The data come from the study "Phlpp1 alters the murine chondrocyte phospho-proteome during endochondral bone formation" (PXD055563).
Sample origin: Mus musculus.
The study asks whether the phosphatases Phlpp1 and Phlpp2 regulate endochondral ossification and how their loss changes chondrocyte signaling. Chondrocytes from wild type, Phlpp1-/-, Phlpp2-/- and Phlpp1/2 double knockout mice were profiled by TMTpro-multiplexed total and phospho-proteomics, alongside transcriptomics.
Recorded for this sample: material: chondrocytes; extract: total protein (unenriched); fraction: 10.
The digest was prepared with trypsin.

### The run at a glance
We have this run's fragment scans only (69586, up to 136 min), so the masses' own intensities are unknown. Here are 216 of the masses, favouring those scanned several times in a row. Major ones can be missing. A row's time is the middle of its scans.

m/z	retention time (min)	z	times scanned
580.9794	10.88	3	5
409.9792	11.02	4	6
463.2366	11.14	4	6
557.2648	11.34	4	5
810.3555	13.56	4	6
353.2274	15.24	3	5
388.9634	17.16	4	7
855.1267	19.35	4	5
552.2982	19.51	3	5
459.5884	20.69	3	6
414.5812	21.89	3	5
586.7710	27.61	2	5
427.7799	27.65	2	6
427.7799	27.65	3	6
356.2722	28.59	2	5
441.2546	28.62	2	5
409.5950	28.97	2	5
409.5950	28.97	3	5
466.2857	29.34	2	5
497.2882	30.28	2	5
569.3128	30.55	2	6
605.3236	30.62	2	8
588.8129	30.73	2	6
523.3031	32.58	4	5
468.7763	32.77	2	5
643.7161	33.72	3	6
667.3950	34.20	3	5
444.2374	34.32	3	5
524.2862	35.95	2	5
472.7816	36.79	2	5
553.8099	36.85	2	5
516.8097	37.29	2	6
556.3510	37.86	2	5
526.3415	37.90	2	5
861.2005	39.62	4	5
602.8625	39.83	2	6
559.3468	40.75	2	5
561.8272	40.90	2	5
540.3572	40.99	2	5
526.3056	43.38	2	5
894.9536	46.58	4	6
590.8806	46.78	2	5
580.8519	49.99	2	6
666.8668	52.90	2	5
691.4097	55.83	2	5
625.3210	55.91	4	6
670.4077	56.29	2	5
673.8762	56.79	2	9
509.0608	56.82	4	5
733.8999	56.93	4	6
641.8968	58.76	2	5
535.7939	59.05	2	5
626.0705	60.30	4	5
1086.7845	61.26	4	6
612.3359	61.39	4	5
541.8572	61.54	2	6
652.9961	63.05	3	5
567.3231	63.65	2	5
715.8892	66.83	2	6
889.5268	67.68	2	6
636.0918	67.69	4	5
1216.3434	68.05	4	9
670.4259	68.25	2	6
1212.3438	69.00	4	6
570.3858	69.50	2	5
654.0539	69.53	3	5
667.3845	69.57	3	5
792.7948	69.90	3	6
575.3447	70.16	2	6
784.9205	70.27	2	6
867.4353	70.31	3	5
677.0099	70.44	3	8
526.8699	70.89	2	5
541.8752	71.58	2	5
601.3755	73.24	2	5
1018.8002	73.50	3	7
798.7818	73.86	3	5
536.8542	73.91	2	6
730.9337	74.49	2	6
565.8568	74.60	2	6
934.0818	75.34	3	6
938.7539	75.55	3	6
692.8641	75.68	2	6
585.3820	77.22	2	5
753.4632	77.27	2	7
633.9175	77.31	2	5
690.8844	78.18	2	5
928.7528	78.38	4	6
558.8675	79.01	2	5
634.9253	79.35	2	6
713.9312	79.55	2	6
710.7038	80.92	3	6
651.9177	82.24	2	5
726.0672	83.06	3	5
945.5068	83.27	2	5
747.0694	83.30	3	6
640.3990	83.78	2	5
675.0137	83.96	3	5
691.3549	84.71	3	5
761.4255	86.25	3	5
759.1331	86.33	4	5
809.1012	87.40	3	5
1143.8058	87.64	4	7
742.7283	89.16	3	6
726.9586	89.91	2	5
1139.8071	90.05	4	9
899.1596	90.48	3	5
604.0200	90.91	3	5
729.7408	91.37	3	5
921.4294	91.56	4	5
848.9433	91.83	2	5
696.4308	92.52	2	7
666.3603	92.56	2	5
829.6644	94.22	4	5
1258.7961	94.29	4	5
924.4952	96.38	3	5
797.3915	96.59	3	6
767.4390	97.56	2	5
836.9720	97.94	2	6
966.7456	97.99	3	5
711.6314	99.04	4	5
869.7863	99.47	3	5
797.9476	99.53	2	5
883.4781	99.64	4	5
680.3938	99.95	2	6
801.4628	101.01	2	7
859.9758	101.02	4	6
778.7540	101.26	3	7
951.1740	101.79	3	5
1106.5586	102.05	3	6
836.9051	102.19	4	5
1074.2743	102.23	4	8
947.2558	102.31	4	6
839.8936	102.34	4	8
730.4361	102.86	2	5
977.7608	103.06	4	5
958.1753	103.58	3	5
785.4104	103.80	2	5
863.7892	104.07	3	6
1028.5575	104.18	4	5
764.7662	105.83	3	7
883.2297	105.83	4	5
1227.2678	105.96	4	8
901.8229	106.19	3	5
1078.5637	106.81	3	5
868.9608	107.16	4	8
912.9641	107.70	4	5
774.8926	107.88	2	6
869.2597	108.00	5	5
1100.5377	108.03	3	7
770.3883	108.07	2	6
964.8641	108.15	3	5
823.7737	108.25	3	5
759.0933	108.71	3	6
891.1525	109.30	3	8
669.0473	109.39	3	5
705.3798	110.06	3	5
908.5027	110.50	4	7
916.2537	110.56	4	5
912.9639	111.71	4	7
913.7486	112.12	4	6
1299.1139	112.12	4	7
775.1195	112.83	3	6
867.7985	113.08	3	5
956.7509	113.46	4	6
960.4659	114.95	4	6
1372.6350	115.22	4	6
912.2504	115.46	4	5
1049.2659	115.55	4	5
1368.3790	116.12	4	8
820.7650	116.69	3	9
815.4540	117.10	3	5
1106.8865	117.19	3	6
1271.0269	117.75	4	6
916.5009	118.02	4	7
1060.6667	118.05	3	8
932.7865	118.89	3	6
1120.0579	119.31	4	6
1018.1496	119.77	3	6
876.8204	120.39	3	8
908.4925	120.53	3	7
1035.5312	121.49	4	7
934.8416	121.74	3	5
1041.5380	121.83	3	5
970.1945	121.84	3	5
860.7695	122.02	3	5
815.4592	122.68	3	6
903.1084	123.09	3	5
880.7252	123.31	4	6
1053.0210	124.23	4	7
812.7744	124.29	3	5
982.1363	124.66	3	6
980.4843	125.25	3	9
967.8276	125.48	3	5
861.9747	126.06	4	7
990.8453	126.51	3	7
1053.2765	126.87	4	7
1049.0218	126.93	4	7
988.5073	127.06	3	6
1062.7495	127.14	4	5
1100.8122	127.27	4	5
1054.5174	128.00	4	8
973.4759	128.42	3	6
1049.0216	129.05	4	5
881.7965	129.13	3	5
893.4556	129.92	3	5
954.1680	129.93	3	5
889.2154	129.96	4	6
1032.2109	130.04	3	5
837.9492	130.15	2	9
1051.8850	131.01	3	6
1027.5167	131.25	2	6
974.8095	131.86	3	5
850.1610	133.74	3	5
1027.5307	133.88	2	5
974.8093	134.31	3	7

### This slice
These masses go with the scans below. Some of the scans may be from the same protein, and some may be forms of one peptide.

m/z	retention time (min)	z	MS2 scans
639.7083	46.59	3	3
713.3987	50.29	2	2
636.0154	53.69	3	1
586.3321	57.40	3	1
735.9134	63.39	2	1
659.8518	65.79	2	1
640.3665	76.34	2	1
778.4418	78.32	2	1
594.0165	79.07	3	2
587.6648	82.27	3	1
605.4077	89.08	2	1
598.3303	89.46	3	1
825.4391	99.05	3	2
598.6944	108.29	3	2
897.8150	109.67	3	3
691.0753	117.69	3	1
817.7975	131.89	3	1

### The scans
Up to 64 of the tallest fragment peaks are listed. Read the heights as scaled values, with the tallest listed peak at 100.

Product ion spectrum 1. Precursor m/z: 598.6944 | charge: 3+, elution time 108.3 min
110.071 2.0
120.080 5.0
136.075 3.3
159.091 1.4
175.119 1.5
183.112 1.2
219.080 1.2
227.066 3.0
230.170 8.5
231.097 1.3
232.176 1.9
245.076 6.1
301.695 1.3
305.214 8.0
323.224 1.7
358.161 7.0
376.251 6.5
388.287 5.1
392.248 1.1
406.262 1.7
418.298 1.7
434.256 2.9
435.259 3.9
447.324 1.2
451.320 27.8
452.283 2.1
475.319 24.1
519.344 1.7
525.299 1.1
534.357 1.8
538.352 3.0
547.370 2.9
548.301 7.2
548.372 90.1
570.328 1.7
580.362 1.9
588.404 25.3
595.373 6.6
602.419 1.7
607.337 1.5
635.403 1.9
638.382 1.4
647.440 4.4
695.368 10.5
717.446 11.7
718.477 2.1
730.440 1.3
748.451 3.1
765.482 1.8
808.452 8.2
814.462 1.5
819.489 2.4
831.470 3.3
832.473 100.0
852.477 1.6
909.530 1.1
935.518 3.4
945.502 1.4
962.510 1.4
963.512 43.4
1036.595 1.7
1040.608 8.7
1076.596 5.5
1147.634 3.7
Interpreted peaks: 227.066: internal ED-18, 245.076: internal ED, 305.214: cleaved tag, 358.161: internal IED, 376.251: b1, 447.324: a2, 451.320: y1, 475.319: b2, 548.372: y2, 588.404: b3, 647.440: y3, 717.446: b4, 718.477: y4, 814.462: b5-18, 832.473: b5, 935.518: a6, 945.502: b6-18, 963.512: b6, 1076.596: b7, 1147.634: b8
Interpretation: [TMTpro]-AVIEDMLAVPK[TMTpro] (secure, 99%)
Source protein: Growth arrest-specific protein 1 (Gas1, Q01721)

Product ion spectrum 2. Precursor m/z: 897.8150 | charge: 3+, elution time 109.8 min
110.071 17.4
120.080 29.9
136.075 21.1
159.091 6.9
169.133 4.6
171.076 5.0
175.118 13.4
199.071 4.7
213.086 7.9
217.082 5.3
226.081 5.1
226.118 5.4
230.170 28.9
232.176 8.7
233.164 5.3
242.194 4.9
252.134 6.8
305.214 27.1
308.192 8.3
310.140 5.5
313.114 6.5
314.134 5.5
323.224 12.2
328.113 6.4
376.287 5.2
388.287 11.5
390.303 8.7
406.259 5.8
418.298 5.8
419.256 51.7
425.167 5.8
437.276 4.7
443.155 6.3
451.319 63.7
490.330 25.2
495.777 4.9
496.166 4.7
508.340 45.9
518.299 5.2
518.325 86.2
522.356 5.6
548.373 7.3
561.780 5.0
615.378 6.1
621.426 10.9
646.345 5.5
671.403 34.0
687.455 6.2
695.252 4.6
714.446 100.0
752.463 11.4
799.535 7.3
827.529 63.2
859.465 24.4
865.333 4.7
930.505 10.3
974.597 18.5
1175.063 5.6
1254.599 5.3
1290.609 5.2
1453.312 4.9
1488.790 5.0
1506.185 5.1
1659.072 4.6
Interpreted peaks: 120.080: imm F, 136.075: imm Y, 199.071: internal DT-18, 217.082: internal DT, 305.214: cleaved tag, 419.256: b1, 451.319: y1, 490.330: a2, 508.340: y2, 518.325: b2, 615.378: b3, 671.403: y3, 714.446: b4, 799.535: a5, 827.529: b5, 859.465: y5, 930.505: y6, 974.597: b6
Interpretation: [TMTpro]-NVPVLFNDTETNLAGMYGK[TMTpro] (secure, 99%)
Source protein: Golgin subfamily A member 5 (Golga5, Q9QYE6)

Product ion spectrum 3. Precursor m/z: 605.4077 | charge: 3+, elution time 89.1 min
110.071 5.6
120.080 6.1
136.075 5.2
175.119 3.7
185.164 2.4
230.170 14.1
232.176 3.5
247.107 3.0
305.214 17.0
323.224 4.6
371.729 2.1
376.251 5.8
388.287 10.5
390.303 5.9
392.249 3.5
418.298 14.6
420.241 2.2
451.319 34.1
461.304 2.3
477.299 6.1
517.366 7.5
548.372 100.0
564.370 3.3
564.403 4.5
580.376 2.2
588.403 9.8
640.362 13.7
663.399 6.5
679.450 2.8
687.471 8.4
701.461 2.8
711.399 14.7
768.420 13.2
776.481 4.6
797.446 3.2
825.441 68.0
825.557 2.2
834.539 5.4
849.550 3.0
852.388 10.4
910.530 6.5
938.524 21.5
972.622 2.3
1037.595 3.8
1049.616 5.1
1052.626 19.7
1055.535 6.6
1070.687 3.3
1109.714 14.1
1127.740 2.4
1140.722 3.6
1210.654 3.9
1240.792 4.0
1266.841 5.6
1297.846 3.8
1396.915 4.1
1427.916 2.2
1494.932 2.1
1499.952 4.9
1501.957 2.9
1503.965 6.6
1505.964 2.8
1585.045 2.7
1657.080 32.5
Interpreted peaks: 120.080: imm F, 305.214: cleaved tag, 390.303: a1, 418.298: b1, 451.319: y1, 517.366: b2, 548.372: y2, 564.370: y4^2+, 588.403: b3, 679.450: internal VFK[TMTpro], 687.471: b4, 834.539: b5, 1127.740: y4, 1266.841: b6, 1297.846: y6, 1396.915: y7
Interpretation: [TMTpro]-IVAVFK[TMTpro]PK[TMTpro] (secure, 99%)
Source protein: Phosphatidylinositol 4-kinase type 2-alpha (Pi4k2a, Q2TBE6)
Probably mixed in: [TMTpro]-ATYAGGLVLDPK[TMTpro], charge 3, m/z 605.03; its peaks: 477.299: b2, 640.362: b3, 663.399: y3, 711.399: b4, 768.420: b5, 776.481: y4, 825.441: b6, 938.524: b7, 1037.595: b8

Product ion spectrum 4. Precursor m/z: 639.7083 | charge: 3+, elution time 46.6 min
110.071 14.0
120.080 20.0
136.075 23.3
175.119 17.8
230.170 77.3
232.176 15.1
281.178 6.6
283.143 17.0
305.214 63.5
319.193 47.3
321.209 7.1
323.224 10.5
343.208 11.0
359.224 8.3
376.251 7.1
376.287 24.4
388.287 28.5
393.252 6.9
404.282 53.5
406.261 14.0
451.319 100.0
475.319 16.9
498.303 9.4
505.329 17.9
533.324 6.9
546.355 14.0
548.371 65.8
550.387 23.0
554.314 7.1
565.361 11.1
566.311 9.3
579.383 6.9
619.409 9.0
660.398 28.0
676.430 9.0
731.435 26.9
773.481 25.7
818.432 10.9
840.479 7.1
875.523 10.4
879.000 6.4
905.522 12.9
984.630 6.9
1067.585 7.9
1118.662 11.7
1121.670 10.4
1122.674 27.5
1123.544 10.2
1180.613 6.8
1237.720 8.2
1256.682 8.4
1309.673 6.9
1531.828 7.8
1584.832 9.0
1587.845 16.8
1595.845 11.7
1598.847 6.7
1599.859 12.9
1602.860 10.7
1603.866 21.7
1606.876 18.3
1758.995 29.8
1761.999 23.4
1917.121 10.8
Interpreted peaks: 305.214: cleaved tag, 451.319: y1, 498.303: b3^2+, 565.361: y2, 1180.613: y7, 1917.121: precursor
Interpretation: [TMTpro]-K[TMTpro]EEVEENK[TMTpro] (probable, 90%)
Source protein: Bromodomain-containing protein 4 (Brd4, Q9ESU6)
Probably mixed in: [TMTpro]-VAANAPK[TMTpro], charge 2, m/z 639.91; its peaks: 475.319: b2, 546.355: b3, 548.371: y2, 619.409: y3, 660.398: b4, 731.435: b5, 875.523: y6

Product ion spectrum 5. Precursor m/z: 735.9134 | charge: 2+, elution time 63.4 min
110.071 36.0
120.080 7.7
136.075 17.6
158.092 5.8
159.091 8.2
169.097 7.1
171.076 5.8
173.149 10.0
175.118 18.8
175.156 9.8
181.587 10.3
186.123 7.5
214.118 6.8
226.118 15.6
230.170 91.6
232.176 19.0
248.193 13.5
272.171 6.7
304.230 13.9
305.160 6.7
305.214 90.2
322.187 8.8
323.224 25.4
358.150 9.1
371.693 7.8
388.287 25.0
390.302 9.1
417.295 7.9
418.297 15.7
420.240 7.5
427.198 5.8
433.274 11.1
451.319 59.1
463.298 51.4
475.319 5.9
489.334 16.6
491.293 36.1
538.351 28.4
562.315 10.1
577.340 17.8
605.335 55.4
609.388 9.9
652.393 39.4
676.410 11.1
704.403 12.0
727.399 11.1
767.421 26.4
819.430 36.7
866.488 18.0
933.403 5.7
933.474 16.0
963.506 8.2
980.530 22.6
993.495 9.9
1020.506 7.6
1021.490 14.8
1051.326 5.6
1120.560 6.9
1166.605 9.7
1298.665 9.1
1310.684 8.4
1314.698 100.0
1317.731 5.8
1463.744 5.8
Interpreted peaks: 159.091: imm W, 305.214: cleaved tag, 451.319: y1, 463.298: a1, 491.293: b1, 538.351: y2, 577.340: a2, 605.335: b2, 652.393: y3, 676.410: a3, 704.403: b3, 727.399: precursor-17^2+, 767.421: y4, 819.430: b4, 866.488: y5, 933.474: b5, 963.506: y6-17, 980.530: y6, 1020.506: b6
Interpretation: [TMTpro]-WNVDNSK[TMTpro] (secure, 99%)
Source protein: Golgin subfamily A member 5 (Golga5, Q9QYE6)

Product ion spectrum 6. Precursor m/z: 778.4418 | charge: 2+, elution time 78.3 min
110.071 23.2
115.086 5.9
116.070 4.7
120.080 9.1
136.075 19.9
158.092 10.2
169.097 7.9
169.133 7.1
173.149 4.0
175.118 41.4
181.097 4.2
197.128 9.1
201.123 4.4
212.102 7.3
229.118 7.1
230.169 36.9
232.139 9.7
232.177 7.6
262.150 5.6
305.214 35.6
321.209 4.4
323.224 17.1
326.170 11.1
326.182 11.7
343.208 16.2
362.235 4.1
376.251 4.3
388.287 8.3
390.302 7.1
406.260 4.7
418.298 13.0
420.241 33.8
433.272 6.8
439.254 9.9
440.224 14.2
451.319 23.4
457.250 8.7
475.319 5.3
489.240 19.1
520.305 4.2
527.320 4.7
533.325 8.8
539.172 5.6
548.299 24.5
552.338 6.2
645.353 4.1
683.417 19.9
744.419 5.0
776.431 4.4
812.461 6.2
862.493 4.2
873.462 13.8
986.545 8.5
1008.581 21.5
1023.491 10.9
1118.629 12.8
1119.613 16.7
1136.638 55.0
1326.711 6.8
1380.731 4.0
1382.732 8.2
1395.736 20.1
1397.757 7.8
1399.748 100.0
Interpreted peaks: 158.092: y1-17, 175.118: y1, 305.214: cleaved tag, 326.170: internal PVE, 326.182: y3-17, 343.208: y3, 420.241: b1, 439.254: internal PVEL, 440.224: y4-17, 457.250: y4, 520.305: a2, 548.299: b2, 552.338: internal PVELL, 645.353: b3, 683.417: y6, 744.419: b4, 812.461: y7, 873.462: b5, 986.545: b6, 1008.581: y9, 1118.629: y10-18, 1119.613: y10-17, 1136.638: y10
Interpretation: [TMTpro]-DQPVELLNPAR (secure, 99%)
Source protein: Histone deacetylase 4 (Hdac4, Q6NZM9)

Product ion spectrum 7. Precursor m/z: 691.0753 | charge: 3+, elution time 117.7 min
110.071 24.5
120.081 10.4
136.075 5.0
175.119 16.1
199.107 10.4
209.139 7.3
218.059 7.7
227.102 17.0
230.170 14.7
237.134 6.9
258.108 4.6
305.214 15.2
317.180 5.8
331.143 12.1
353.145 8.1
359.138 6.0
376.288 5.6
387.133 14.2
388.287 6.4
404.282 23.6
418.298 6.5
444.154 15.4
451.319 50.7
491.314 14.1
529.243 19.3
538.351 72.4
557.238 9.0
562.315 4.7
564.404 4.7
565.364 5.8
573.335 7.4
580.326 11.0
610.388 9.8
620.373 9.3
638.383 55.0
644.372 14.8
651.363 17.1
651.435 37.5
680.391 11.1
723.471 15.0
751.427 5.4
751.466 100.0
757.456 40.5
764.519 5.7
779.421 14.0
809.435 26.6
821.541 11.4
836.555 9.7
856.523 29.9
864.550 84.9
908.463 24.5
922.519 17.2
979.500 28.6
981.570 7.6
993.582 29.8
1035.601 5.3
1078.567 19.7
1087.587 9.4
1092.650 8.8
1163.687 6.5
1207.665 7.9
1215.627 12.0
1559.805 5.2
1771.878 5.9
Interpreted peaks: 120.081: imm F, 199.107: internal PE-28, 218.059: internal C[Carbamidomethyl]G, 227.102: internal PE, 305.214: cleaved tag, 331.143: internal C[Carbamidomethyl]GL, 376.288: a1, 387.133: internal PEC[Carbamidomethyl], 404.282: b1, 444.154: internal PEC[Carbamidomethyl]G, 451.319: y1, 491.314: b2, 538.351: y2, 557.238: internal PEC[Carbamidomethyl]GL, 610.388: a3, 620.373: b3-18, 638.383: b3, 651.435: y3, 723.471: a4, 751.466: b4, 764.519: y4, 821.541: y5, 836.555: a5, 864.550: b5, 981.570: y6, 1207.665: y8
Interpretation: [TMTpro]-VSFLIPEC[Carbamidomethyl]GLLSK[TMTpro] (secure, 99%)
Source protein: Ribonuclease P protein subunit p40 (Rpp40, Q8R1F9)
Probably mixed in: [TMTpro]-SSTAQEAVHVIAGLLDR, charge 3, m/z 691.05; its peaks: 175.119: y1, 573.335: y5, 580.326: b3, 644.372: y6, 651.363: b4, 757.456: y7, 779.421: b5, 856.523: y8, 908.463: b6, 979.500: b7, 993.582: y9, 1078.567: b8, 1092.650: y10, 1163.687: y11, 1215.627: b9

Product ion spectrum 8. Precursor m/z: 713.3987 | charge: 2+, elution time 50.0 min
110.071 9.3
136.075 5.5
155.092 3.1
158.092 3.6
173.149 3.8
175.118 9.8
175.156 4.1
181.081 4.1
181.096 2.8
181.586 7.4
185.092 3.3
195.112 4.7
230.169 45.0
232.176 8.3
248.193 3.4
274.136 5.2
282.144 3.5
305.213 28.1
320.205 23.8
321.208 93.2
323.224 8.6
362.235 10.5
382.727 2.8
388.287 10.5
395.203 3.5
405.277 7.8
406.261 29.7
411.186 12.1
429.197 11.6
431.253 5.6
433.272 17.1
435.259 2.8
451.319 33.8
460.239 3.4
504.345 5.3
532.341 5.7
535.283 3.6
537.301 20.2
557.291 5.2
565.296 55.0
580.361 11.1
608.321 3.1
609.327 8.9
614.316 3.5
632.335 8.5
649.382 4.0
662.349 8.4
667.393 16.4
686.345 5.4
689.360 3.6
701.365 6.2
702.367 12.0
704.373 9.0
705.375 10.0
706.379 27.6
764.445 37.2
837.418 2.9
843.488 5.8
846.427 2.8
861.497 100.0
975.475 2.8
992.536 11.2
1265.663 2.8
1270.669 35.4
Interpreted peaks: 185.092: internal PS, 195.112: internal PP, 282.144: internal PPS, 305.213: cleaved tag, 382.727: y4^2+, 406.261: a1, 411.186: internal PPSE, 431.253: y5^2+, 451.319: y1, 537.301: a2, 565.296: b2, 580.361: y2, 649.382: y3-18, 662.349: b3, 667.393: y3, 764.445: y4, 843.488: y5-18, 846.427: b5, 861.497: y5, 975.475: b6, 992.536: y6
Interpretation: [TMTpro]-EMPPSEK[TMTpro] (secure, 99%)
Source protein: ATP-binding cassette sub-family F member 2 (Abcf2, Q99LE6)

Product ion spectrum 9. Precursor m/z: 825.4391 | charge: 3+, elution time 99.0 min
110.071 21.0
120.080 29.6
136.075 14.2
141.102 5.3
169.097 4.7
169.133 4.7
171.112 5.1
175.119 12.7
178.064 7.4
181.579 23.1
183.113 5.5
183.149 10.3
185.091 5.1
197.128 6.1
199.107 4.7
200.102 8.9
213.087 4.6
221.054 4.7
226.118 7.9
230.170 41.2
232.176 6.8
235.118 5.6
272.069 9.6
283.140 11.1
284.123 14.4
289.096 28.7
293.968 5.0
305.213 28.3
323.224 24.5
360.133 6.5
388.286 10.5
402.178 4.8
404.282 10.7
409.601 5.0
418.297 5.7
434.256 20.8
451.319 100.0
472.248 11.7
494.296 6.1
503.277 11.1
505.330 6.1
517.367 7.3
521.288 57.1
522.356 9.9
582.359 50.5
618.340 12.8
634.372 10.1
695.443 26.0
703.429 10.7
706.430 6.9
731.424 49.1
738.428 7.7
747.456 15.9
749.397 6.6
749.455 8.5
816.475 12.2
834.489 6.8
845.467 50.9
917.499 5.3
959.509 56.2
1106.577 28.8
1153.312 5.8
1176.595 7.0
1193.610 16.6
Interpreted peaks: 120.080: imm F, 171.112: internal VA, 185.091: internal SP, 200.102: internal AQ, 289.096: internal QC[Carbamidomethyl], 305.213: cleaved tag, 360.133: internal AQC[Carbamidomethyl], 402.178: internal C[Carbamidomethyl]QL, 434.256: b1, 451.319: y1, 503.277: b2-18, 521.288: b2, 582.359: y2, 618.340: b3, 695.443: y3, 703.429: a4, 731.424: b4, 749.397: y10-18^2+, 845.467: b5, 959.509: b6, 1106.577: b7, 1193.610: b8
Interpretation: [TMTpro]-ESPLNNFSVAQC[Carbamidomethyl]QLMK[TMTpro] (secure, 99%)
Source protein: RAC-alpha serine/threonine-protein kinase (Akt1, P31750)

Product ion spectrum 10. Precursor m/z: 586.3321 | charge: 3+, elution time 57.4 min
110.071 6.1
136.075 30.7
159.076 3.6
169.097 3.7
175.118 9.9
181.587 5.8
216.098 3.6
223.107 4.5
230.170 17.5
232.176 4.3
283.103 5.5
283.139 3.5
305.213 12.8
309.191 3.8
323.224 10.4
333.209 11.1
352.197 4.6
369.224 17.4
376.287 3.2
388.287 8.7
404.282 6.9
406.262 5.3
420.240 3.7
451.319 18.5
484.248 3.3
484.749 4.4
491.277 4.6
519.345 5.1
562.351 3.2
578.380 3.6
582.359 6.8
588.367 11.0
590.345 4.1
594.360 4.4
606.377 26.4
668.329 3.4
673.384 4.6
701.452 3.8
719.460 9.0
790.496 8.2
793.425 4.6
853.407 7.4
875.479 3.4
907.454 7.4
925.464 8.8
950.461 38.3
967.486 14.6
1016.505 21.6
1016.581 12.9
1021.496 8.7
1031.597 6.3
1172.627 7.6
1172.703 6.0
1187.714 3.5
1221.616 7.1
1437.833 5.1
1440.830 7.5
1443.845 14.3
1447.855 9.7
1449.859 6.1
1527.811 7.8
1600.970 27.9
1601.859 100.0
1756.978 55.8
Interpreted peaks: 175.118: y1, 283.139: internal PGQ, 305.213: cleaved tag, 352.197: y3-17, 369.224: y3, 406.262: b1, 484.248: y8^2+, 519.345: b2, 578.380: a3, 588.367: b3-18, 606.377: b3, 668.329: y5-17, 701.452: b4-18, 719.460: b4, 790.496: b5, 853.407: y7-17, 950.461: y8-17, 967.486: y8, 1021.496: y9-17, 1221.616: y11-17, 1756.978: precursor
Interpretation: [TMTpro]-TLSLAPGQC[Carbamidomethyl]RPPR (secure, 99%)
Source protein: Fibronectin type III domain-containing protein 3B (Fndc3b, Q6NWW9)

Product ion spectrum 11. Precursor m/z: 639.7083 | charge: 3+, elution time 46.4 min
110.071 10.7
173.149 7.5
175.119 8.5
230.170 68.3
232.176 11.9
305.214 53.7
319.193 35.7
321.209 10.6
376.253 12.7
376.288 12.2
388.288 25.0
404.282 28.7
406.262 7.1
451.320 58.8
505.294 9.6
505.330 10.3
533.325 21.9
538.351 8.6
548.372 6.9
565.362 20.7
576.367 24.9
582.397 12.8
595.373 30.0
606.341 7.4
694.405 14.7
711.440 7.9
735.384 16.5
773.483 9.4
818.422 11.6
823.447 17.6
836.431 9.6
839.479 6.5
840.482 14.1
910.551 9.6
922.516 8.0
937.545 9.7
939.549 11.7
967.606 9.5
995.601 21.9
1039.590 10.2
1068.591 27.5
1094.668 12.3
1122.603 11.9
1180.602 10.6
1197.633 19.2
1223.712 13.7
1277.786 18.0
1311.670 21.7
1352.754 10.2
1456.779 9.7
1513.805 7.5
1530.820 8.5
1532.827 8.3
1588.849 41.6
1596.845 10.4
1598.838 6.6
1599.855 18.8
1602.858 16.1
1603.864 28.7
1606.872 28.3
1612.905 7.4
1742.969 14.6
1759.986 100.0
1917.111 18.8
Same precursor as scan 4 and at about the same time. Shared peaks include that scan's y1, y2 and y7.
Interpreted peaks: 305.214: cleaved tag, 451.320: y1, 565.362: y2, 694.405: y3, 823.447: y4, 922.516: y5, 967.606: a3, 995.601: b3, 1094.668: b4, 1180.602: y7, 1223.712: b5, 1352.754: b6, 1917.111: precursor
Interpretation: [TMTpro]-K[TMTpro]EEVEENK[TMTpro] (secure, 99%)
Source protein: Bromodomain-containing protein 4 (Brd4, Q9ESU6)

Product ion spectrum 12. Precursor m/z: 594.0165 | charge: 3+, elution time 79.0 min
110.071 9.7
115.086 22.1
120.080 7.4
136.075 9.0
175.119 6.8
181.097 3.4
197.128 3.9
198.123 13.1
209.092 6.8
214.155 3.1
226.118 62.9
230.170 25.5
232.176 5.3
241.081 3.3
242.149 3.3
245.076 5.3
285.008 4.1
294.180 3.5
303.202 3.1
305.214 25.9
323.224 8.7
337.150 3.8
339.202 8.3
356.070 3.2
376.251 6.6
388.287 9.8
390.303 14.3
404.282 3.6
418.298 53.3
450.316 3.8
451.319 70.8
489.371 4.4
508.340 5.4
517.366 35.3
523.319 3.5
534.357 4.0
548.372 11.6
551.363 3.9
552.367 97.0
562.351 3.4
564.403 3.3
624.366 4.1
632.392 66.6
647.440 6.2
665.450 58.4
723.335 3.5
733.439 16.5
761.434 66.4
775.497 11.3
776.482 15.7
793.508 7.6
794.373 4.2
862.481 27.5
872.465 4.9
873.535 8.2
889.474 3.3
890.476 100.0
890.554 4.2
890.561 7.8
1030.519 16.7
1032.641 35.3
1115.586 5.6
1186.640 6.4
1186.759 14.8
Interpreted peaks: 198.123: internal PQ-28, 214.155: internal QL-28, 226.118: internal PQ, 242.149: internal QL, 245.076: internal DE, 305.214: cleaved tag, 339.202: internal PQL, 390.303: a1, 418.298: b1, 451.319: y1, 489.371: a2, 517.366: b2, 534.357: y2-18, 552.367: y2, 632.392: b3, 647.440: y3-18, 665.450: y3, 733.439: a4, 761.434: b4, 775.497: y4-18, 776.482: y4-17, 793.508: y4, 862.481: a5, 872.465: b5-18, 873.535: y5-17, 890.476: b5, 890.561: y5, 1115.586: b7
Interpretation: [TMTpro]-LVDEEPQLTK[TMTpro] (secure, 99%)
Source protein: ATP-binding cassette sub-family F member 2 (Abcf2, Q99LE6)

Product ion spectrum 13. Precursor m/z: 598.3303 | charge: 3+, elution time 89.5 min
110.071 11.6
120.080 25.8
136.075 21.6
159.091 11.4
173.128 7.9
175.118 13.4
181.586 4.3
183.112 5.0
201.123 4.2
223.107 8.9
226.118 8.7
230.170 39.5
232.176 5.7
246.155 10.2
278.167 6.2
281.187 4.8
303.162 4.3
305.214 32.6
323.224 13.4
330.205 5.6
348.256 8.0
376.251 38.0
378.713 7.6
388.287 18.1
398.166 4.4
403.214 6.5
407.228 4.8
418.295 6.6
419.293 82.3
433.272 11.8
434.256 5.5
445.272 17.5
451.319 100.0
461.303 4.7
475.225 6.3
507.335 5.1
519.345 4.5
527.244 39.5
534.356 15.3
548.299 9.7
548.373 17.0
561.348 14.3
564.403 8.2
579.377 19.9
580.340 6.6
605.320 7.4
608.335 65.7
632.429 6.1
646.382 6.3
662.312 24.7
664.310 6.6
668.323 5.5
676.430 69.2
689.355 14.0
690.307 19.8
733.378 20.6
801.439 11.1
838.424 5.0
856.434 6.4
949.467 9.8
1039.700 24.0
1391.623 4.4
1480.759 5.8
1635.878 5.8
Interpreted peaks: 136.075: imm Y, 305.214: cleaved tag, 330.205: y3-17^2+, 348.256: a1, 376.251: b1, 451.319: y1, 527.244: b2, 579.377: y2, 662.312: a3, 676.430: y3, 690.307: b3
Interpretation: [TMTpro]-AC[Trioxidation]YLSINPQK[TMTpro] (probable, 90%)
Source protein: Alpha-centractin (Actr1a, P61164) (or a close relative)

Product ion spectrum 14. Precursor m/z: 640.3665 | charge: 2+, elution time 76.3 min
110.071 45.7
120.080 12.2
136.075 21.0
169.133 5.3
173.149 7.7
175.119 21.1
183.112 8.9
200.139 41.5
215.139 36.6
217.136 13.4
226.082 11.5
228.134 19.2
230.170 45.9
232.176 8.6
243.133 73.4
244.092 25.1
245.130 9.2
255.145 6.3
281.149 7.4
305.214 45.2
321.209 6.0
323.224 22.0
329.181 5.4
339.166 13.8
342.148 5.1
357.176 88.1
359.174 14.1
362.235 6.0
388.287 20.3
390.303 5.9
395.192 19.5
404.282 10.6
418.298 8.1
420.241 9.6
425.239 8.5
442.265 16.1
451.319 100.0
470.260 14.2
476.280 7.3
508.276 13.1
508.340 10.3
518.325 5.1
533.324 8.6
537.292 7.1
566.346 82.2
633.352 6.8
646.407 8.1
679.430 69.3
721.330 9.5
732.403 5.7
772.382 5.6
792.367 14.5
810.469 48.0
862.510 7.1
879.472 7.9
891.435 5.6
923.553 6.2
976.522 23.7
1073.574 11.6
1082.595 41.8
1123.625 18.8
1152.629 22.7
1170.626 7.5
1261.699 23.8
Interpreted peaks: 200.139: internal NL-28, 215.139: a2, 217.136: internal LM-28, 226.082: internal EN-18, 228.134: internal NL, 243.133: b2, 244.092: internal EN, 245.130: internal LM, 305.214: cleaved tag, 329.181: a3, 339.166: b3-18, 357.176: b3, 359.174: internal NLM, 442.265: a4, 451.319: y1, 470.260: b4, 566.346: y2, 679.430: y3, 810.469: y4, 923.553: y5
Interpretation: LENLMLDK[TMTpro] (secure, 99%)
Source protein: RAC-alpha serine/threonine-protein kinase (Akt1, P31750) (or a close relative)

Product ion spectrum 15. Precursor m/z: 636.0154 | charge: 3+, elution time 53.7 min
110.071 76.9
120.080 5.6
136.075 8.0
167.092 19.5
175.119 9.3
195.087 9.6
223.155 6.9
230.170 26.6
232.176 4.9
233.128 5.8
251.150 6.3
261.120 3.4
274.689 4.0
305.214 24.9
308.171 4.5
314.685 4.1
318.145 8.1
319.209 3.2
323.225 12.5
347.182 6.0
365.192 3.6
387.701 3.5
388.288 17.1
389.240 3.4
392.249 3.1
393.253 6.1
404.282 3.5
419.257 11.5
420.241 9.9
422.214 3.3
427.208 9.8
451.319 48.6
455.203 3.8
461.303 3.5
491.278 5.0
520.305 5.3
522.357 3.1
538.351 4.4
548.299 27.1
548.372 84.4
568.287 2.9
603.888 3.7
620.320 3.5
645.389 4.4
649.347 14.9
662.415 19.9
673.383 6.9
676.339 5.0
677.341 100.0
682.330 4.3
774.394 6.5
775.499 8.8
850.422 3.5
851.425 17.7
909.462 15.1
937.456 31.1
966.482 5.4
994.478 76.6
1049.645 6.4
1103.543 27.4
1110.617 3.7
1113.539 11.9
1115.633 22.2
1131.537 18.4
Interpreted peaks: 110.071: imm H, 136.075: imm Y, 167.092: internal GH-28, 195.087: internal GH, 223.155: internal HL-28, 251.150: internal HL, 274.689: y2^2+, 305.214: cleaved tag, 308.171: internal GHL, 318.145: internal PYG, 365.192: internal HLN, 419.257: b1, 422.214: internal GHLN, 451.319: y1, 455.203: internal PYGH, 520.305: a2, 548.299: b2, 548.372: y2, 568.287: internal PYGHL, 645.389: y3-17, 649.347: a3, 662.415: y3, 677.341: b3, 682.330: internal PYGHLN, 774.394: b4, 775.499: y4, 909.462: a5, 937.456: b5, 966.482: a6, 994.478: b6, 1103.543: a7, 1131.537: b7
Interpretation: [TMTpro]-NEEPYGHLNPK[TMTpro] (secure, 99%)
Source protein: Phosphatidylinositol 4-kinase type 2-alpha (Pi4k2a, Q2TBE6)

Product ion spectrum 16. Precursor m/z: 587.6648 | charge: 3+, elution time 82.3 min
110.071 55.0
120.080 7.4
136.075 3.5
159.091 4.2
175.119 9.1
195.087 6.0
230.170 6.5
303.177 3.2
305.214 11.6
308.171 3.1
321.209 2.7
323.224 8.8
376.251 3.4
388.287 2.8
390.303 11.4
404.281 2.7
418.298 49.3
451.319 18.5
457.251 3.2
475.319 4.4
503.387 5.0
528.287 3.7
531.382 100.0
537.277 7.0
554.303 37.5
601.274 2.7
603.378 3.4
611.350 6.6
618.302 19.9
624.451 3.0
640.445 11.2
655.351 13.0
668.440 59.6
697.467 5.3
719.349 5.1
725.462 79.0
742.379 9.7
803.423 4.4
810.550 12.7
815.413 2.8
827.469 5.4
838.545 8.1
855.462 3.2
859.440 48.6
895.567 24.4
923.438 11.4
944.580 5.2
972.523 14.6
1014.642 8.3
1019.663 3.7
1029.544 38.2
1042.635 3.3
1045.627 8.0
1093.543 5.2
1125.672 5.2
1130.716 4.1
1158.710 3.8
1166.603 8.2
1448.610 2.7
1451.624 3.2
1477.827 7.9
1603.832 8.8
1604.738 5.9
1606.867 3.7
Interpreted peaks: 110.071: imm H, 120.080: imm F, 175.119: y1, 195.087: internal HG, 303.177: y2, 305.214: cleaved tag, 308.171: internal LHG, 390.303: a1, 418.298: b1, 457.251: y4-64, 503.387: a2, 531.382: b2, 554.303: y5-64, 601.274: y5-17, 618.302: y5, 640.445: a3, 655.351: y6-64, 668.440: b3, 697.467: a4, 719.349: y6, 725.462: b4, 810.550: a5, 838.545: b5, 859.440: y8-64, 895.567: b6, 923.438: y8, 972.523: y9-64, 1014.642: a7, 1029.544: y10-64, 1042.635: b7, 1093.543: y10, 1125.672: b8-18, 1166.603: y11-64
Interpretation: [TMTpro]-ILHGLGFTPAM[Oxidation]QR (secure, 99%)
Source protein: ATP-binding cassette sub-family F member 2 (Abcf2, Q99LE6)

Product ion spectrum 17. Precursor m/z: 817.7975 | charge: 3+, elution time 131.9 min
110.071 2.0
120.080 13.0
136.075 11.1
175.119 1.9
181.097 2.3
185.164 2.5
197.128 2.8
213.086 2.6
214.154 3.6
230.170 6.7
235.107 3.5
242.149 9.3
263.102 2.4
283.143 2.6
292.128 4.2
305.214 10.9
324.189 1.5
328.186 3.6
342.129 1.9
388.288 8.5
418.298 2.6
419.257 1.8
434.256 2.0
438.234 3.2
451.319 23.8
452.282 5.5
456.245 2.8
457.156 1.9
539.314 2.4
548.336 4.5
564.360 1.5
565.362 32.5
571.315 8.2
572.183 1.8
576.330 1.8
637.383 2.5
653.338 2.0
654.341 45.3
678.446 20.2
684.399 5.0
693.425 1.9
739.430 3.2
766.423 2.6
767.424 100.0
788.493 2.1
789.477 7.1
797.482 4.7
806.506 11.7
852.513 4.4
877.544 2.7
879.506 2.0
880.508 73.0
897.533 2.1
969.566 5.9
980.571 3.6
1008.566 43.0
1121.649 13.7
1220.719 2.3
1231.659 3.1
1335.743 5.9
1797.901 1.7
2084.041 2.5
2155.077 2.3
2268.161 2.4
Interpreted peaks: 120.080: imm F, 136.075: imm Y, 214.154: internal IQ-28, 235.107: internal DF-28, 242.149: internal IQ, 263.102: internal DF, 292.128: internal YQ, 305.214: cleaved tag, 328.186: internal LVD, 451.319: y1, 452.282: b1, 456.245: internal QLVD, 539.314: b2, 548.336: y2-17, 565.362: y2, 654.341: b3, 678.446: y3, 739.430: a4, 767.424: b4, 788.493: y4-18, 789.477: y4-17, 806.506: y4, 852.513: a5, 880.508: b5, 969.566: y5, 980.571: a6, 1008.566: b6, 1121.649: b7, 1220.719: b8, 1231.659: y7, 1335.743: b9
Interpretation: [TMTpro]-FSDLIQLVDFYQLNK[TMTpro] (secure, 99%)
Source protein: Growth factor receptor-bound protein 10 (Grb10, Q60760)

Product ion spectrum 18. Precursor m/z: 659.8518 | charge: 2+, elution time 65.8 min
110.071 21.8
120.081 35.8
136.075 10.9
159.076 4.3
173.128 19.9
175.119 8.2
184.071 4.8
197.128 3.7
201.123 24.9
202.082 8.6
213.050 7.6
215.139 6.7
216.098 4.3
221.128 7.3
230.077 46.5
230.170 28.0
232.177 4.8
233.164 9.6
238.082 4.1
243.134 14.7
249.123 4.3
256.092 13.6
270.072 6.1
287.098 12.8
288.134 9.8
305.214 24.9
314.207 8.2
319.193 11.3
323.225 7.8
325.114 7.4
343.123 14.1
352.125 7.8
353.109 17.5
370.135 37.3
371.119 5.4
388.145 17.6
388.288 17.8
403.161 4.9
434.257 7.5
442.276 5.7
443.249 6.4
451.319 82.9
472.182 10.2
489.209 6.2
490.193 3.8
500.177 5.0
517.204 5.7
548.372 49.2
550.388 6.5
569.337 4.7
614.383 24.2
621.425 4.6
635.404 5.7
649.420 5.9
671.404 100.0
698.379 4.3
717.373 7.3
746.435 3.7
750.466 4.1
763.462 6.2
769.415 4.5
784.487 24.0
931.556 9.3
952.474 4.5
Interpreted peaks: 120.081: imm F, 136.075: imm Y, 159.076: internal GT, 202.082: a2, 213.050: b2-17, 221.128: internal TF-28, 230.077: b2, 249.123: internal TF, 270.072: b3-17, 287.098: b3, 305.214: cleaved tag, 370.135: b4-18, 371.119: b4-17, 388.145: b4, 451.319: y1, 517.204: b5-18, 614.383: y2, 671.404: y3, 784.487: y4, 931.556: y5
Interpretation: NDGTFIGYK[TMTpro] (secure, 99%)
Source protein: RAC-alpha serine/threonine-protein kinase (Akt1, P31750)

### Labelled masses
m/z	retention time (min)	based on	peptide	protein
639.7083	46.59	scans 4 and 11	[TMTpro]-K[TMTpro]EEVEENK[TMTpro]	Brd4
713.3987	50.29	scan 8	[TMTpro]-EMPPSEK[TMTpro]	Abcf2
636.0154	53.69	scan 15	[TMTpro]-NEEPYGHLNPK[TMTpro]	Pi4k2a
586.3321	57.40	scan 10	[TMTpro]-TLSLAPGQC[Carbamidomethyl]RPPR	Fndc3b
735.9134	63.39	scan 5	[TMTpro]-WNVDNSK[TMTpro]	Golga5
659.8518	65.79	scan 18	NDGTFIGYK[TMTpro]	Akt1
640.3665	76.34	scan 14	LENLMLDK[TMTpro]	Akt1 (or a close relative)
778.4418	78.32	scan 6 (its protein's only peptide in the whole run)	[TMTpro]-DQPVELLNPAR	Hdac4 (rests on one peptide)
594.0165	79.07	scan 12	[TMTpro]-LVDEEPQLTK[TMTpro]	Abcf2
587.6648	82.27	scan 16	[TMTpro]-ILHGLGFTPAM[Oxidation]QR	Abcf2
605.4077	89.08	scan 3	[TMTpro]-IVAVFK[TMTpro]PK[TMTpro]	Pi4k2a
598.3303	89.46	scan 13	[TMTpro]-AC[Trioxidation]YLSINPQK[TMTpro]	Actr1a (or a close relative)
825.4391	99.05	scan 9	[TMTpro]-ESPLNNFSVAQC[Carbamidomethyl]QLMK[TMTpro]	Akt1
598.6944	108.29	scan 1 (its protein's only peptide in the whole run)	[TMTpro]-AVIEDMLAVPK[TMTpro]	Gas1 (rests on one peptide)
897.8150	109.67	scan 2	[TMTpro]-NVPVLFNDTETNLAGMYGK[TMTpro]	Golga5
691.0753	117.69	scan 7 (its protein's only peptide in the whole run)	[TMTpro]-VSFLIPEC[Carbamidomethyl]GLLSK[TMTpro]	Rpp40 (rests on one peptide)
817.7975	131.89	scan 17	[TMTpro]-FSDLIQLVDFYQLNK[TMTpro]	Grb10

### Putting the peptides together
- Scans 2 and 5: 2 peptides of Golgin subfamily A member 5 (Golga5, Q9QYE6). These scans cover residues 267-273 and 652-670 of its 729 residues.
- Scans 3 and 15: 2 peptides of Phosphatidylinositol 4-kinase type 2-alpha (Pi4k2a, Q2TBE6). These scans cover residues 147-165 of its 479 residues.
- Scans 8, 12 and 16: 3 peptides of ATP-binding cassette sub-family F member 2 (Abcf2, Q99LE6). These scans cover residues 155-161, 216-228 and 614-623 of its 628 residues.
- Scans 9, 14 and 18: 3 peptides of RAC-alpha serine/threonine-protein kinase (Akt1, P31750). These scans cover residues 31-39, 49-64 and 277-284 of its 480 residues. 1 of the peptides could also come from a close relative.